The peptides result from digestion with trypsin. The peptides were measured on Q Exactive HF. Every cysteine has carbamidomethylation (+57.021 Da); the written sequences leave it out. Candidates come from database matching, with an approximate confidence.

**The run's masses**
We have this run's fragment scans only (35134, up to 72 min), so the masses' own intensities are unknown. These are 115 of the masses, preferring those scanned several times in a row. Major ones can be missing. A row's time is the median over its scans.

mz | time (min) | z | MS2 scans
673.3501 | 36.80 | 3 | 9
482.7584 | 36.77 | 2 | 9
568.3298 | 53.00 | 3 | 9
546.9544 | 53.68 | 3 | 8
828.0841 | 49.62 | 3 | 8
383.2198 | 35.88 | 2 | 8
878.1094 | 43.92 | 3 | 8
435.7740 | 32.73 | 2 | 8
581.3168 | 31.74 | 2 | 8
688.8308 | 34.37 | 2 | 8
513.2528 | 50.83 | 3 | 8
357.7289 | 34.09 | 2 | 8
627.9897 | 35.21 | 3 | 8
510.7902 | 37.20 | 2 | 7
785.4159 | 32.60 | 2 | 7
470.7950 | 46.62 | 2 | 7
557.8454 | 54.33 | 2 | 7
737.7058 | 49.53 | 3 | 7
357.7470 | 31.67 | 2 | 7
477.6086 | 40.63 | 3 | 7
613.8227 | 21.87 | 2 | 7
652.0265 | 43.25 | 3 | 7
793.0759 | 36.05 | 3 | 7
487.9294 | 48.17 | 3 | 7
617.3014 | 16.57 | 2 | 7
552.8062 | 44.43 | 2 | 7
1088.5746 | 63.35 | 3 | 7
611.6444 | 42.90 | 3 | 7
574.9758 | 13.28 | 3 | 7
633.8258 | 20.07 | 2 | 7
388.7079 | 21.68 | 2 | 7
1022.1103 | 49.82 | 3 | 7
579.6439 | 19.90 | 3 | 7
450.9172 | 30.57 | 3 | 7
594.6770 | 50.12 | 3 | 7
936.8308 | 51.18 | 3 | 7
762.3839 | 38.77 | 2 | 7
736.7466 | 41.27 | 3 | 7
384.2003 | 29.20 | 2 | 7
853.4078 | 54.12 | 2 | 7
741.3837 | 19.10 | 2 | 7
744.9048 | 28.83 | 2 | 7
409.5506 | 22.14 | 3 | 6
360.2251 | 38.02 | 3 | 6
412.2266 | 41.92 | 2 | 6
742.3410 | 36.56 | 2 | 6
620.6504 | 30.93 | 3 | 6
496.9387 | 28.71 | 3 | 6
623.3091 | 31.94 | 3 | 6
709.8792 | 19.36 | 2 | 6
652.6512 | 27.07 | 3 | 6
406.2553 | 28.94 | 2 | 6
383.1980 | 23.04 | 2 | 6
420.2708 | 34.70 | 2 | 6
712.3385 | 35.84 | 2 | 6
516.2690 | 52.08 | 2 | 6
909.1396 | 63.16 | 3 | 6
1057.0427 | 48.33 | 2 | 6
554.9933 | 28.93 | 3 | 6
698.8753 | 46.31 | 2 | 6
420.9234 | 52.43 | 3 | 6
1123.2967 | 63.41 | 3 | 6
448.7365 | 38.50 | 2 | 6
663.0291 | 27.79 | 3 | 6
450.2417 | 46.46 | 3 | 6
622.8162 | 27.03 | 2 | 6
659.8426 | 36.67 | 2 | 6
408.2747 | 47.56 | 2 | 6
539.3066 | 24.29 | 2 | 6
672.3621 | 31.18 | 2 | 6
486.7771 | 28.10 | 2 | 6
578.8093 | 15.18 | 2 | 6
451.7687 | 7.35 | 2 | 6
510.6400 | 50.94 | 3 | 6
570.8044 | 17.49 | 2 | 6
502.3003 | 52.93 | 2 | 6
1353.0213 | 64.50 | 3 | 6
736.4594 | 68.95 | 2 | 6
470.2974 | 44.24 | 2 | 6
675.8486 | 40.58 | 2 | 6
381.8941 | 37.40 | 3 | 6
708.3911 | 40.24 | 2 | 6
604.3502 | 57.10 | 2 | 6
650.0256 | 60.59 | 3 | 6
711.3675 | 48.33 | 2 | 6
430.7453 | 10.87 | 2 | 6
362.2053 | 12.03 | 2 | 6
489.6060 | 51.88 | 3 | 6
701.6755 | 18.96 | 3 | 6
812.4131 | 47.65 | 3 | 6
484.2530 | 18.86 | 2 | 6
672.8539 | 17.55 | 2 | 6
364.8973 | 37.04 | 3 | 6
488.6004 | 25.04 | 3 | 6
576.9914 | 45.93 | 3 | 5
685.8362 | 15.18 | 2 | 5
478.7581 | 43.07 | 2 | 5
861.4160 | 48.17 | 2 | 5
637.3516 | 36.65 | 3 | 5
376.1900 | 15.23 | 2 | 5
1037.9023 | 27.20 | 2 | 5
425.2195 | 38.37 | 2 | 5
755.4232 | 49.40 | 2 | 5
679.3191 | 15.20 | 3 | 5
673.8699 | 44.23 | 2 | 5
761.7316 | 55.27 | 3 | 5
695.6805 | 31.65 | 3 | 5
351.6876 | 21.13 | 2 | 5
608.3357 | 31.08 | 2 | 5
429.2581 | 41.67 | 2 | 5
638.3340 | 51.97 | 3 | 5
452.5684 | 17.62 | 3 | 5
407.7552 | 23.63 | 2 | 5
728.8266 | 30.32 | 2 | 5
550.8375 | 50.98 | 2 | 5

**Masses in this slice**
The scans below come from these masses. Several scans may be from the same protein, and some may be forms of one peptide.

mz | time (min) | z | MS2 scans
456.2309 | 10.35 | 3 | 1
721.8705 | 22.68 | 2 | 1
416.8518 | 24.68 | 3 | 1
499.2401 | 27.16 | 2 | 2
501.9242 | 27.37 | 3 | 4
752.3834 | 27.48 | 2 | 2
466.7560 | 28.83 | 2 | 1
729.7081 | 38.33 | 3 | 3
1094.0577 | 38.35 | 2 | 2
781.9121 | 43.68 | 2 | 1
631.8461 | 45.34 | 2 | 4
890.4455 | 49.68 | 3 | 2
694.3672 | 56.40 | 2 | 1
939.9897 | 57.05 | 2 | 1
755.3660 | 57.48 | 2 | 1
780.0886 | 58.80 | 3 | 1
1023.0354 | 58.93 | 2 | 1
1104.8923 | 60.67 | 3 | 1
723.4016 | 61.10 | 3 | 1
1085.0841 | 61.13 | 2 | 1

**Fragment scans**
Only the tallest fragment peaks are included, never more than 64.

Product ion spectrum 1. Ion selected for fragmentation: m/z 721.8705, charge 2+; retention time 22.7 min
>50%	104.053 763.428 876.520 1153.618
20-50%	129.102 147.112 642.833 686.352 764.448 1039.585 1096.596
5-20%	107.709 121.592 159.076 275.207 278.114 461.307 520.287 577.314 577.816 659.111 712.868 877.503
Best hit: ASMGGYISSQSVKK
Assignment confidence: 0.99
Fragment matches: 104.053 is Imm-M, 129.102 is y1-H2O, 147.112 is y1, 159.076 is b2, 275.207 is y2, 278.114 is int GGY, 461.307 is y4, 520.287 is y9++, 577.314 is y11++, 577.816 is y11++ isotope, 642.833 is y12++, 686.352 is y13++, 712.868 is prec-H2O++, 763.428 is y7, 876.520 is y8, 1039.585 is y9, 1096.596 is y10, 1153.618 is y11

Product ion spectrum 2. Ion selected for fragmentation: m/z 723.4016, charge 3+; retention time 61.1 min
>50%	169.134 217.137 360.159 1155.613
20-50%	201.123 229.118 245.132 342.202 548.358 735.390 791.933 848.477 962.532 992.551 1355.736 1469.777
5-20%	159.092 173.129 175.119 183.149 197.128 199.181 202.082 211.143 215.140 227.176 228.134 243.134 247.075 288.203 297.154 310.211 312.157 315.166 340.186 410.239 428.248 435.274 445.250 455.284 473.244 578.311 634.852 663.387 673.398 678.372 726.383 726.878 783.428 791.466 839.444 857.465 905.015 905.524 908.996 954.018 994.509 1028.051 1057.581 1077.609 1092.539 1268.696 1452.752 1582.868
Best hit: LMDIIINSLYSNKDIFLR
Assignment confidence: 0.90
Fragment matches: 173.129 is int SL-CO, 175.119 is y1, 199.181 is int II-CO, 201.123 is int SL, 202.082 is int NS, 217.137 is a2, 227.176 is int II, 228.134 is int IN, 229.118 is int DI, 245.132 is b2, 247.075 is int MD, 288.203 is y2, 297.154 is int INS-H2O, 315.166 is int INS, 342.202 is int DII, 360.159 is b3, 428.248 is int IINS, 435.274 is y3, 445.250 is a4, 455.284 is int DIII, 473.244 is b4, 548.358 is y4, 578.311 is y9++, 634.852 is y10++, 663.387 is y5, 678.372 is y11++, 726.383 is y12-H2O++, 726.878 is y12-NH3++, 735.390 is y12++, 783.428 is y13-NH3++, 791.933 is y13++, 848.477 is y14++, 905.015 is y15++, 905.524 is y7, 954.018 is y16-NH3++, 962.532 is y16++, 992.551 is y8, 1028.051 is y17++, 1155.613 is y9, 1268.696 is y10, 1355.736 is y11, 1452.752 is y12-NH3, 1469.777 is y12, 1582.868 is y13

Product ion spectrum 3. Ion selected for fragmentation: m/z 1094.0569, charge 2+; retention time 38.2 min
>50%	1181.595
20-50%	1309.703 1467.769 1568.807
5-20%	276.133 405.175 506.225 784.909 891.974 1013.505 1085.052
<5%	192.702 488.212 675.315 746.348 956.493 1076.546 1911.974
Best hit: FQETITGTKPAPAVAYYSSR
Assignment confidence: 0.99
Fragment matches: 276.133 is b2, 405.175 is b3, 488.212 is b4-H2O, 506.225 is b4, 675.315 is y5, 746.348 is y6, 784.909 is y15++, 891.974 is y17++, 956.493 is y18++, 1013.505 is y9, 1085.052 is prec-H2O++, 1181.595 is y11, 1309.703 is y12, 1467.769 is y14, 1568.807 is y15, 1911.974 is y18

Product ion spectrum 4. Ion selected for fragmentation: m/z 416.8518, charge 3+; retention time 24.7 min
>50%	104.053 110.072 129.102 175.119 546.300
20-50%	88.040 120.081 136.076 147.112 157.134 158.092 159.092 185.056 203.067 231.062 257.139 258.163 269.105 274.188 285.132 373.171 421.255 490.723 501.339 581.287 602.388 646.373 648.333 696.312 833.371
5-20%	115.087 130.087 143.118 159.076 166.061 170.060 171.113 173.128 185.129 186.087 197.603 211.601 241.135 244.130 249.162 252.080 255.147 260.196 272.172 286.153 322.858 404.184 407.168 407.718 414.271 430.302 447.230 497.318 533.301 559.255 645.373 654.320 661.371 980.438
Best hit: MHFHDCFVR
Assignment confidence: 0.99
Fragment matches: 88.040 is Imm-D, 104.053 is Imm-M, 110.072 is Imm-H, 120.081 is Imm-F, 158.092 is y1-NH3, 175.119 is y1, 269.105 is b2, 274.188 is y2, 373.171 is y8+++, 421.255 is y3, 490.723 is y7++, 559.255 is y8++, 581.287 is y4, 696.312 is y5, 833.371 is y6, 980.438 is y7

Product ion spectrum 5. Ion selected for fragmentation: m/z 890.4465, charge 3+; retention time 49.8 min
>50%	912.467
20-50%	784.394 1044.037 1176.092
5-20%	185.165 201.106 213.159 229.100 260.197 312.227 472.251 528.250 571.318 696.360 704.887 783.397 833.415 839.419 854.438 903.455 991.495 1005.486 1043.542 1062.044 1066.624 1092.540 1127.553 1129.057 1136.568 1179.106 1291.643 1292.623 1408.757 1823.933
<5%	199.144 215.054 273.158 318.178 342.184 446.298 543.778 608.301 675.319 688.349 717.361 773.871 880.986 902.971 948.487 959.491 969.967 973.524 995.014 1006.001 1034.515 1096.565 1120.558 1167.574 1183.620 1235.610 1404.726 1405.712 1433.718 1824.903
Best hit: GLFPMLADPRHPAESTSATNESVLK via the M+1 peak
Assignment confidence: 0.90
Fragment matches: 260.197 is y2, 318.178 is b3, 342.184 is int PML, 446.298 is y4, 528.250 is int PMLAD, 688.349 is int PRHPAE, 717.361 is y14++, 784.394 is y22+++, 833.415 is y23+++, 903.455 is y17-H2O++, 912.467 is y17++, 948.487 is y9, 969.967 is y18++, 1005.486 is y19++, 1062.044 is y20++, 1127.553 is y21++, 1136.568 is y11, 1167.574 is y22-NH3++, 1176.092 is y22++, 1433.718 is y14, 1823.933 is y17

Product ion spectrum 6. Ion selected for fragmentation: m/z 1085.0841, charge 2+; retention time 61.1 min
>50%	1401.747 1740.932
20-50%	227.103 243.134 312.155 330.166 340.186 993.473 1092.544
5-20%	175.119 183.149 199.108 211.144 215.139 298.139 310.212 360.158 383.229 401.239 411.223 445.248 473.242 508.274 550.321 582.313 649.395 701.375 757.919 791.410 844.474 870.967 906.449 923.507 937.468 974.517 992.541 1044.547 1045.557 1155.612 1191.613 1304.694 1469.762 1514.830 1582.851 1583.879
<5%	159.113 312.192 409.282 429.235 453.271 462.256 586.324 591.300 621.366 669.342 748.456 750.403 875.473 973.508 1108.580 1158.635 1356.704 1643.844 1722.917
Best hit: LMDIIINSLYSNKDIFLR via the M+1 peak
Assignment confidence: 0.65
Fragment matches: 175.119 is y1, 360.158 is b3, 445.248 is a4, 473.242 is b4, 586.324 is b5, 992.541 is y8, 1155.612 is y9, 1469.762 is y12, 1582.851 is y13

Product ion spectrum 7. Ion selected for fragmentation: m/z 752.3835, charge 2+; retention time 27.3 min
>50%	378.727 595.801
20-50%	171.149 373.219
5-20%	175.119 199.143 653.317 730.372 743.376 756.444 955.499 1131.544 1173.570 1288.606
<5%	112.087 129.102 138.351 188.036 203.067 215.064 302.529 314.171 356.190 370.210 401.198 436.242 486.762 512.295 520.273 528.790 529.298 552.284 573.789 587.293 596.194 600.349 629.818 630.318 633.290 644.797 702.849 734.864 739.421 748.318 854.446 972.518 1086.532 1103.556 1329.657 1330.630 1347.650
Best hit: VVDSMTDNLRPTR
Assignment confidence: 0.99
Fragment matches: 112.087 is Imm-R-NH3, 171.149 is a2, 175.119 is y1, 199.143 is b2, 203.067 is int DS, 314.171 is b3, 356.190 is y3-NH3, 370.210 is y6-NH3++, 373.219 is y3, 378.727 is y6++, 401.198 is b4, 436.242 is y7++, 486.762 is y8++, 512.295 is y4-NH3, 552.284 is y9++, 587.293 is y10-NH3++, 595.801 is y10++, 633.290 is b6, 644.797 is y11-NH3++, 653.317 is y11++, 702.849 is y12++, 739.421 is y6-NH3, 743.376 is prec-H2O++, 748.318 is b7, 756.444 is y6, 854.446 is y7-NH3, 955.499 is y8-NH3, 972.518 is y8, 1086.532 is y9-NH3, 1103.556 is y9, 1131.544 is b10, 1173.570 is y10-NH3, 1288.606 is y11-NH3, 1329.657 is b12

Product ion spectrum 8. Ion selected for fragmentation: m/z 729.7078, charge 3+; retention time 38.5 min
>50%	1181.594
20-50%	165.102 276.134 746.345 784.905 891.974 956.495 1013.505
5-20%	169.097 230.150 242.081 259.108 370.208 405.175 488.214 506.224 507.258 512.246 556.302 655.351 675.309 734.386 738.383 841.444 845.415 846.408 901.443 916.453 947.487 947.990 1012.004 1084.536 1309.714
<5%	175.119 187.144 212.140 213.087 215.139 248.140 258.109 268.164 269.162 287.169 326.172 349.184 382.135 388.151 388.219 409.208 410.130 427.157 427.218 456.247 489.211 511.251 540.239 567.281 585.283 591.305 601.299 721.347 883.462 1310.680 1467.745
Same neutral mass as scan 3, in a different charge state and at about the same time. Shared peaks include that scan's y5, y6, y9, y11, y14, y15++, y17++ and y18++.
Best hit: FQETITGTKPAPAVAYYSSR
Assignment confidence: 0.99
Fragment matches: 169.097 is int PA, 175.119 is y1, 187.144 is int TI-CO, 212.140 is int TK-H2O, 215.139 is int TI, 230.150 is int TK, 248.140 is a2, 258.109 is int QE, 259.108 is b2-NH3, 268.164 is int PAV, 269.162 is int GTK-H2O, 276.134 is b2, 287.169 is int GTK, 349.184 is y3, 388.151 is b3-NH3, 388.219 is int TGTK, 405.175 is b3, 488.214 is b4-H2O, 506.224 is b4, 507.258 is y9++, 512.246 is y4, 591.305 is y11++, 601.299 is b5-H2O, 655.351 is y12++, 675.309 is y5, 734.386 is y14++, 746.345 is y6, 784.905 is y15++, 841.444 is y16++, 845.415 is y7, 883.462 is y17-NH3++, 891.974 is y17++, 916.453 is y8, 947.487 is y18-H2O++, 947.990 is y18-NH3++, 956.495 is y18++, 1012.004 is y19-NH3++, 1013.505 is y9, 1084.536 is y10, 1181.594 is y11, 1467.745 is y14

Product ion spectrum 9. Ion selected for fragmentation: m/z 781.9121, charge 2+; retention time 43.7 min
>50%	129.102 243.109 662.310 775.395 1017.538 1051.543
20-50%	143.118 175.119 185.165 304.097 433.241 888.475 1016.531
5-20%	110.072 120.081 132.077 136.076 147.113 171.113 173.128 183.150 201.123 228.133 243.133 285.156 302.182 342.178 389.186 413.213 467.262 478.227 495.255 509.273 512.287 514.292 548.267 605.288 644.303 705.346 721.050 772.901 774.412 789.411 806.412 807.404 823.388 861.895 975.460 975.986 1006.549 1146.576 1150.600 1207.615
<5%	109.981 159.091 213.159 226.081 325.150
Best hit: GINQVYIIGGDGTQK
Assignment confidence: 0.99
Fragment matches: 129.102 is y1-H2O, 136.076 is Imm-Y, 143.118 is a2, 147.113 is y1, 171.113 is b2, 228.133 is int IN, 243.109 is int NQ, 285.156 is b3, 342.178 is int NQV, 413.213 is b4, 433.241 is y4, 495.255 is b5-NH3, 512.287 is b5, 548.267 is y5, 605.288 is y6, 644.303 is y7-H2O, 662.310 is y7, 772.901 is prec-H2O++, 775.395 is y8, 888.475 is y9, 1051.543 is y10, 1150.600 is y11

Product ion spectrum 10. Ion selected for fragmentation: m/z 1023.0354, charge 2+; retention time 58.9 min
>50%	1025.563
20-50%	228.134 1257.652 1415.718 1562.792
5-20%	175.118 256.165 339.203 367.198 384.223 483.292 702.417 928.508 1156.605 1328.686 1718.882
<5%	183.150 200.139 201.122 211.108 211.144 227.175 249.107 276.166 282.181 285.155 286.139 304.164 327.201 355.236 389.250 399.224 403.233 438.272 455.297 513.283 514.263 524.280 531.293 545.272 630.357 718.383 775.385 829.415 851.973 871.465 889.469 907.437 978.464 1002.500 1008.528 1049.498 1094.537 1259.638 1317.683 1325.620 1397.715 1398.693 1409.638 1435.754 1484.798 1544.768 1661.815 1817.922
Best hit: VQVGVFSATMPPEALEITR
Assignment confidence: 0.90
Fragment matches: 175.118 is y1, 200.139 is a2, 211.108 is b2-NH3, 228.134 is b2, 256.165 is int VGV, 276.166 is y2, 285.155 is int QVG, 304.164 is int GVF, 327.201 is b3, 367.198 is b4-NH3, 384.223 is b4, 389.250 is y3, 403.233 is int VGVF, 455.297 is a5, 483.292 is b5, 513.283 is y9++, 630.357 is b6, 702.417 is y6, 871.465 is b9-H2O, 889.469 is b9, 928.508 is y8, 1002.500 is b10-H2O, 1008.528 is y9-NH3, 1025.563 is y9, 1156.605 is y10, 1257.652 is y11, 1328.686 is y12, 1397.715 is y13-H2O, 1398.693 is y13-NH3, 1415.718 is y13, 1544.768 is y14-H2O, 1562.792 is y14, 1718.882 is y16, 1817.922 is y17

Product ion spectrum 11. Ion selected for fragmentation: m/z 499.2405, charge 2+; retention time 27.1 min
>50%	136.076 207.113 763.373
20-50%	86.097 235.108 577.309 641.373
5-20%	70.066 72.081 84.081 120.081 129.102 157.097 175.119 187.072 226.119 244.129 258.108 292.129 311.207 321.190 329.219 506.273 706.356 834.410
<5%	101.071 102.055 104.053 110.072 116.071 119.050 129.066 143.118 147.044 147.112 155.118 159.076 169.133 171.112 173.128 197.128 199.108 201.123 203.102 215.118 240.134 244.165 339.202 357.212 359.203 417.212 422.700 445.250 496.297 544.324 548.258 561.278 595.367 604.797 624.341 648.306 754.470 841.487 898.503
Best hit: YAGEAFRSP
Assignment confidence: 0.99
Fragment matches: 70.066 is Imm-P, 101.071 is int AG-CO, 102.055 is Imm-E, 116.071 is y1, 120.081 is Imm-F, 129.066 is int AG, 136.076 is Imm-Y, 159.076 is int GE-CO, 187.072 is int GE, 203.102 is y2, 207.113 is a2, 235.108 is b2, 258.108 is int AGE, 292.129 is b3, 359.203 is y3, 506.273 is y4, 577.309 is y5, 706.356 is y6, 763.373 is y7, 834.410 is y8

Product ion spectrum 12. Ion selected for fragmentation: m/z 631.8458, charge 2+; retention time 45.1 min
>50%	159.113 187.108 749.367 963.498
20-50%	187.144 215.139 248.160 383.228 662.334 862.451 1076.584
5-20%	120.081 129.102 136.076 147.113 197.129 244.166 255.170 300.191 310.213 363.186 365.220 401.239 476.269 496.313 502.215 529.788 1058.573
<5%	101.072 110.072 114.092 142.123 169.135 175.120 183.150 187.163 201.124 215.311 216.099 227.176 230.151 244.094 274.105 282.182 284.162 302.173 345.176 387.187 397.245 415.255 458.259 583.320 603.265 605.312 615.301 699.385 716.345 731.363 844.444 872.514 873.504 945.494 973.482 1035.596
Best hit: SIVTISGEIDTK
Assignment confidence: 0.99
Fragment matches: 129.102 is y1-H2O, 147.113 is y1, 187.144 is int TI-CO, 197.129 is int TI-H2O, 201.124 is b2, 215.139 is int TI, 230.151 is y2-H2O, 248.160 is y2, 274.105 is int SGE, 282.182 is b3-H2O, 284.162 is int TIS-H2O, 300.191 is b3, 302.173 is int TIS, 345.176 is y3-H2O, 363.186 is y3, 383.228 is b4-H2O, 387.187 is int ISGE, 401.239 is b4, 458.259 is y4-H2O, 476.269 is y4, 496.313 is b5-H2O, 605.312 is y5, 662.334 is y6, 731.363 is y7-H2O, 749.367 is y7, 844.444 is y8-H2O, 862.451 is y8, 945.494 is y9-H2O, 963.498 is y9

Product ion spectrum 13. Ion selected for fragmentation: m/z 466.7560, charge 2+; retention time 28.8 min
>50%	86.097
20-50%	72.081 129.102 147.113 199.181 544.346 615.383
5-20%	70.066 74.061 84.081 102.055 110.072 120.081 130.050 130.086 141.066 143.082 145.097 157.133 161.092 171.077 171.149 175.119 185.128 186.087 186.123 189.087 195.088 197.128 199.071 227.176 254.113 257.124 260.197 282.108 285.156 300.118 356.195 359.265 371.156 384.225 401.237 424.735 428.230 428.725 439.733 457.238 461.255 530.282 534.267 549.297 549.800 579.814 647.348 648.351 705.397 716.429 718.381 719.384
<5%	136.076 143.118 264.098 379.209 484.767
Best hit: (+42.01)-SSTAGQVIK
Assignment confidence: 0.99
Fragment matches: 72.081 is Imm-V, 74.061 is Imm-T, 84.081 is Imm-K-NH3, 86.097 is Imm-L/I, 102.055 is a1, 129.102 is y1-H2O, 130.050 is b1, 130.086 is y1-NH3, 147.113 is y1, 186.087 is int GQ, 189.087 is a2, 199.071 is b2-H2O, 257.124 is int AGQ, 260.197 is y2, 285.156 is int GQV, 300.118 is b3-H2O, 356.195 is int AGQV, 359.265 is y3, 371.156 is b4-H2O, 544.346 is y5, 615.383 is y6, 716.429 is y7

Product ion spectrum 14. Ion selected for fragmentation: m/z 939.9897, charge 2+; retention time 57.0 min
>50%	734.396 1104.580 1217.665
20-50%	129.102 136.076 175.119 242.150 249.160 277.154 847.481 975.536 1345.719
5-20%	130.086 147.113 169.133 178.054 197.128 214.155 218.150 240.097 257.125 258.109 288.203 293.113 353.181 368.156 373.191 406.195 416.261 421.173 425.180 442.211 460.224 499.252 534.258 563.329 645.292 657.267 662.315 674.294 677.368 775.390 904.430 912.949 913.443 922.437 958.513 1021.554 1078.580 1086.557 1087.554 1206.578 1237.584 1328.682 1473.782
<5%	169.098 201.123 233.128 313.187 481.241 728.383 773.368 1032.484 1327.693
Best hit: unknown

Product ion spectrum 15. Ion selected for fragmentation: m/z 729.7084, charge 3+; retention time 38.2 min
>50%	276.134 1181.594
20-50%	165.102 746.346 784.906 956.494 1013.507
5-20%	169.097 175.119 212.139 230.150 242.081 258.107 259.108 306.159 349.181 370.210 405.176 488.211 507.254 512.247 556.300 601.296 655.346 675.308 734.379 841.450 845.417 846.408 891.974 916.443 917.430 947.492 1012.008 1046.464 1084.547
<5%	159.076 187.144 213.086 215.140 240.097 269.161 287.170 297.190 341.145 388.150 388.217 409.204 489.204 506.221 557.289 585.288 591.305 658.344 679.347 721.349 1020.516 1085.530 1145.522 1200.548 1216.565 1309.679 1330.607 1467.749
The same precursor as scan 8 and at about the same time. Recurring here: scan 8's y11++, y12++, y14, y14++, y15++, y16++, y17++ and y18++.
Best hit: FQETITGTKPAPAVAYYSSR
Assignment confidence: 0.99
Fragment matches: 159.076 is int TG, 169.097 is int PA, 175.119 is y1, 187.144 is int TI-CO, 212.139 is int TK-H2O, 215.140 is int TI, 230.150 is int TK, 240.097 is int QE-H2O, 258.107 is int QE, 259.108 is b2-NH3, 269.161 is int GTK-H2O, 276.134 is b2, 287.170 is int GTK, 297.190 is int KPA, 349.181 is y3, 388.150 is b3-NH3, 388.217 is int TGTK, 405.176 is b3, 488.211 is b4-H2O, 489.204 is b4-NH3, 506.221 is b4, 507.254 is y9++, 512.247 is y4, 591.305 is y11++, 601.296 is b5-H2O, 655.346 is y12++, 675.308 is y5, 734.379 is y14++, 746.346 is y6, 784.906 is y15++, 841.450 is y16++, 845.417 is y7, 891.974 is y17++, 916.443 is y8, 947.492 is y18-H2O++, 956.494 is y18++, 1012.008 is y19-NH3++, 1013.507 is y9, 1020.516 is y19++, 1084.547 is y10, 1181.594 is y11, 1309.679 is y12, 1467.749 is y14

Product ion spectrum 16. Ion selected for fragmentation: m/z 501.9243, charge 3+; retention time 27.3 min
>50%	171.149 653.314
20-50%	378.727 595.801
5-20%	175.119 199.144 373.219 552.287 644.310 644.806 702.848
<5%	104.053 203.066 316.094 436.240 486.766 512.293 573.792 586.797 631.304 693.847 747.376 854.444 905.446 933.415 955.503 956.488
The same neutral mass as scan 7, at another charge and at about the same time. Shared peaks include that scan's y3, y6++, y7++, y8++, y9++, y10++, y11++ and y12++.
Best hit: VVDSMTDNLRPTR
Assignment confidence: 0.99
Fragment matches: 104.053 is Imm-M, 171.149 is a2, 175.119 is y1, 199.144 is b2, 203.066 is int DS, 373.219 is y3, 378.727 is y6++, 436.240 is y7++, 486.766 is y8++, 512.293 is y4-NH3, 552.287 is y9++, 586.797 is y10-H2O++, 595.801 is y10++, 644.310 is y11-H2O++, 644.806 is y11-NH3++, 653.314 is y11++, 693.847 is y12-H2O++, 702.848 is y12++, 854.444 is y7-NH3, 955.503 is y8-NH3

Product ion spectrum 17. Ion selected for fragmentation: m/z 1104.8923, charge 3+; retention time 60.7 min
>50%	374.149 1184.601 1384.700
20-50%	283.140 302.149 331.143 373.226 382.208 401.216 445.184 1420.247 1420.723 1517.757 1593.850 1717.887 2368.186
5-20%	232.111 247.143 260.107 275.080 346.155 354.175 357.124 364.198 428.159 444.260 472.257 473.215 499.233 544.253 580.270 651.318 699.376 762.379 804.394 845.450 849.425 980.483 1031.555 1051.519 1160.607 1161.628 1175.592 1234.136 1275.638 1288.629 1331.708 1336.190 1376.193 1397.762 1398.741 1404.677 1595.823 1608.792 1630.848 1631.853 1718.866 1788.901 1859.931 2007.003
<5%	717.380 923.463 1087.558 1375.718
Best hit: VNAVCPGFVKTDM(+15.99)NFKTGVLSVEEGASSPVR via the M+1 peak
Assignment confidence: 0.20
Other candidates: VNAVCPGFVKTDMNFKTGVLSVEEGASSP(+15.99)VR via the M+1 peak (0.10)
Fragment matches under the best match: 302.149 is int PGF, 331.143 is int AVC, 401.216 is int PGFV, 445.184 is int NAVC, 544.253 is b5, 1175.592 is y22-H2O++, 1184.601 is y22++, 1234.136 is y23++, 1288.629 is b12, 1336.190 is y25++, 1375.718 is y26-H2O++, 1376.193 is y26-NH3++, 1384.700 is y26++, 1859.931 is y18-NH3, 2007.003 is y19-NH3, 2368.186 is y22

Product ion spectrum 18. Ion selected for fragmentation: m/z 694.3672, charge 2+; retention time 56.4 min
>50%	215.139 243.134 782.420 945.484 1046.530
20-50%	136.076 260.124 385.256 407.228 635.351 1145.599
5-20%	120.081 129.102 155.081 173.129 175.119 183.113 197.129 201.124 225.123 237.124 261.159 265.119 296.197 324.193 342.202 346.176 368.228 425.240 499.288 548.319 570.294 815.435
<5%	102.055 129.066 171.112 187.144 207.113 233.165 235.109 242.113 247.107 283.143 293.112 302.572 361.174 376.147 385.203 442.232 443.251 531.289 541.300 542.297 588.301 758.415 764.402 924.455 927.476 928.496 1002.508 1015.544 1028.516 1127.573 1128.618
Best hit: no peptide assigned

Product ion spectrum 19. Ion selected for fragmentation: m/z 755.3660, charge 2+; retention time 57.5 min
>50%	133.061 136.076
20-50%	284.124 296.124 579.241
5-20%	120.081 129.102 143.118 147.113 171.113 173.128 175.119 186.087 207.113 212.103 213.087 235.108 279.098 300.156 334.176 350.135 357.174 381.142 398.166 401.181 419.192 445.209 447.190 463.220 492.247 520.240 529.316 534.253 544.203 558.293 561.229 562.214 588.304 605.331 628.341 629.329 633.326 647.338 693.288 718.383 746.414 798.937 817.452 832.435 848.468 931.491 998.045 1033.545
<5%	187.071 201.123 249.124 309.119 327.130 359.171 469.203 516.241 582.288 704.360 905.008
Best hit: AVEGYLLANPDAYN
Assignment confidence: 0.99
Fragment matches: 133.061 is y1, 136.076 is Imm-Y, 143.118 is a2, 171.113 is b2, 186.087 is int AN, 187.071 is int EG, 207.113 is int AY-CO, 212.103 is int NP, 213.087 is int PD, 235.108 is int AY, 279.098 is y2-NH3, 284.124 is int PDA, 296.124 is y2, 300.156 is b3, 327.130 is int NPD, 334.176 is int GYL, 350.135 is y3-NH3, 357.174 is b4, 398.166 is int ANPD, 447.190 is int PDAY, 463.220 is int EGYL, 492.247 is a5, 520.240 is b5, 561.229 is y5-H2O, 562.214 is y5-NH3, 579.241 is y5, 605.331 is a6, 633.326 is b6, 693.288 is y6, 746.414 is b7, 817.452 is b8, 931.491 is b9

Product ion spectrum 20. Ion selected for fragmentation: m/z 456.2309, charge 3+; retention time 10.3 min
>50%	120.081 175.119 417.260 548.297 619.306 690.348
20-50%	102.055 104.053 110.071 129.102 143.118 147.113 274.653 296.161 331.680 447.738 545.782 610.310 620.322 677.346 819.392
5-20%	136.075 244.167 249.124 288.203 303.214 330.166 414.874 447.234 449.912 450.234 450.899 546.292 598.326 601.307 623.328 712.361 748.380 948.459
Best hit: FEK(+14.02)EAAEMNKR
Assignment confidence: 0.70
Other candidates: FE(+14.02)KEAAEMNKR (0.15); FEKE(+14.02)AAEMNKR (0.05)
Fragment matches under the best match: 102.055 is Imm-E, 104.053 is Imm-M, 120.081 is Imm-F, 175.119 is y1, 249.124 is a2, 274.653 is y4++, 303.214 is y2, 330.166 is y5-H2O++, 417.260 is y3, 450.234 is prec-H2O+++, 545.782 is y9++, 548.297 is y4, 601.307 is b5-H2O, 610.310 is y10++, 619.306 is b5, 677.346 is y5, 690.348 is b6, 748.380 is y6, 819.392 is b7, 948.459 is y8

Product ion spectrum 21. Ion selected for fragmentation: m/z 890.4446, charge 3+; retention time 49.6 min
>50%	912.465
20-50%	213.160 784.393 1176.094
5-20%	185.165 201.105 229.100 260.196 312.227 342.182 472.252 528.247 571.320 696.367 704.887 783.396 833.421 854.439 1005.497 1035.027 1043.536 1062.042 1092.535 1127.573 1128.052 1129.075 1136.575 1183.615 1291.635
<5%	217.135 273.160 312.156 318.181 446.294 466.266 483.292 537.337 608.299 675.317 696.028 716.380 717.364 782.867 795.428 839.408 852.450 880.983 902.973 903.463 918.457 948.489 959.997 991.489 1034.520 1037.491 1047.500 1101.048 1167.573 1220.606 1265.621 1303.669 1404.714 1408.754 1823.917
Best hit: GLFPMLADPRHPAESTSATNESVLK via the M+1 peak
Assignment confidence: 0.90
Fragment matches: 260.196 is y2, 318.181 is b3, 342.182 is int PML, 446.294 is y4, 528.247 is int PMLAD, 717.364 is y14++, 784.393 is y22+++, 833.421 is y23+++, 903.463 is y17-H2O++, 912.465 is y17++, 948.489 is y9, 1005.497 is y19++, 1047.500 is b20++, 1062.042 is y20++, 1127.573 is y21++, 1136.575 is y11, 1167.573 is y22-NH3++, 1176.094 is y22++, 1265.621 is y12, 1823.917 is y17

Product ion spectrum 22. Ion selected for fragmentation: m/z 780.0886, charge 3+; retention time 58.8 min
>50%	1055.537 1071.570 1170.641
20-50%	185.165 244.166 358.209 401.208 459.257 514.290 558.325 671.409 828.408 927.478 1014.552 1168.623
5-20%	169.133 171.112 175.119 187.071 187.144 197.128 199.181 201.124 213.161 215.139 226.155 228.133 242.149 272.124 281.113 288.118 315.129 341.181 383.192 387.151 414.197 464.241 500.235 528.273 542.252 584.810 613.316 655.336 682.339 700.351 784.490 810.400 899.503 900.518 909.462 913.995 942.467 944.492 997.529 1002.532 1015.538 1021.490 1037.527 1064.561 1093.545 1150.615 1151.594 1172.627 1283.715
Best hit: LTAEIGENVQIVGDDLLVTNPK
Assignment confidence: 0.75
Fragment matches: 171.112 is int IG, 185.165 is int IV-CO, 187.071 is int GE, 187.144 is a2, 197.128 is b2-H2O, 201.124 is int VT, 213.161 is int IV, 215.139 is b2, 226.155 is y2-H2O, 228.133 is int VQ, 242.149 is int QI, 244.166 is y2, 272.124 is int VGD, 341.181 is y3-NH3, 358.209 is y3, 387.151 is int VGDD, 414.197 is int IGEN, 459.257 is y4, 558.325 is y5, 671.409 is y6, 784.490 is y7, 810.400 is b8-H2O, 828.408 is b8, 909.462 is b9-H2O, 927.478 is b9, 997.529 is y9-NH3, 1014.552 is y9, 1037.527 is b10-H2O, 1055.537 is b10, 1071.570 is y10, 1150.615 is b11-H2O, 1151.594 is b11-NH3, 1168.623 is b11, 1170.641 is y11, 1283.715 is y12

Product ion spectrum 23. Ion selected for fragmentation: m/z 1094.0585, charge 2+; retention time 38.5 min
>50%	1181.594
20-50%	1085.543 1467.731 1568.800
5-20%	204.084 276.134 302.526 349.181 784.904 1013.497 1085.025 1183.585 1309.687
Same neutral mass as scan 8, in a different charge state and at about the same time. Recurring here: scan 8's b2, y3, y9, y11, y14 and y15++.
Best hit: FQETITGTKPAPAVAYYSSR
Assignment confidence: 0.90
Fragment matches: 276.134 is b2, 349.181 is y3, 784.904 is y15++, 1013.497 is y9, 1085.543 is prec-NH3++, 1181.594 is y11, 1309.687 is y12, 1467.731 is y14, 1568.800 is y15

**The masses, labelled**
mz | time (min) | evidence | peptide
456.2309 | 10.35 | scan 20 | FEK(+14.02)EAAEMNKR (site uncertain)
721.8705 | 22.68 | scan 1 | ASMGGYISSQSVKK
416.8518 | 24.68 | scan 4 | MHFHDCFVR
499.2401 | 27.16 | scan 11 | YAGEAFRSP
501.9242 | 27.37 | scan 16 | VVDSMTDNLRPTR
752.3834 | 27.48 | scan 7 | VVDSMTDNLRPTR
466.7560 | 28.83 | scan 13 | (+42.01)-SSTAGQVIK
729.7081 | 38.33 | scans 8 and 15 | FQETITGTKPAPAVAYYSSR
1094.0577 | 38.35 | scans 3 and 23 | FQETITGTKPAPAVAYYSSR
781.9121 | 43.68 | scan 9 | GINQVYIIGGDGTQK
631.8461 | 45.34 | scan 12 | SIVTISGEIDTK
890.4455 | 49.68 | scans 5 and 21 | GLFPMLADPRHPAESTSATNESVLK via the M+1 peak
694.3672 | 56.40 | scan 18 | unlabelled
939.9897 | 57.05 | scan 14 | unlabelled
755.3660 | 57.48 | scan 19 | AVEGYLLANPDAYN
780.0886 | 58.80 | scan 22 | LTAEIGENVQIVGDDLLVTNPK (uncertain)
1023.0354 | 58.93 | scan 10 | VQVGVFSATMPPEALEITR
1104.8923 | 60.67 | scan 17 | VNAVCPGFVKTDM(+15.99)NFKTGVLSVEEGASSPVR via the M+1 peak (only a guess)
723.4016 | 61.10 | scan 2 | LMDIIINSLYSNKDIFLR
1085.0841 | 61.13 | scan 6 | LMDIIINSLYSNKDIFLR via the M+1 peak (uncertain)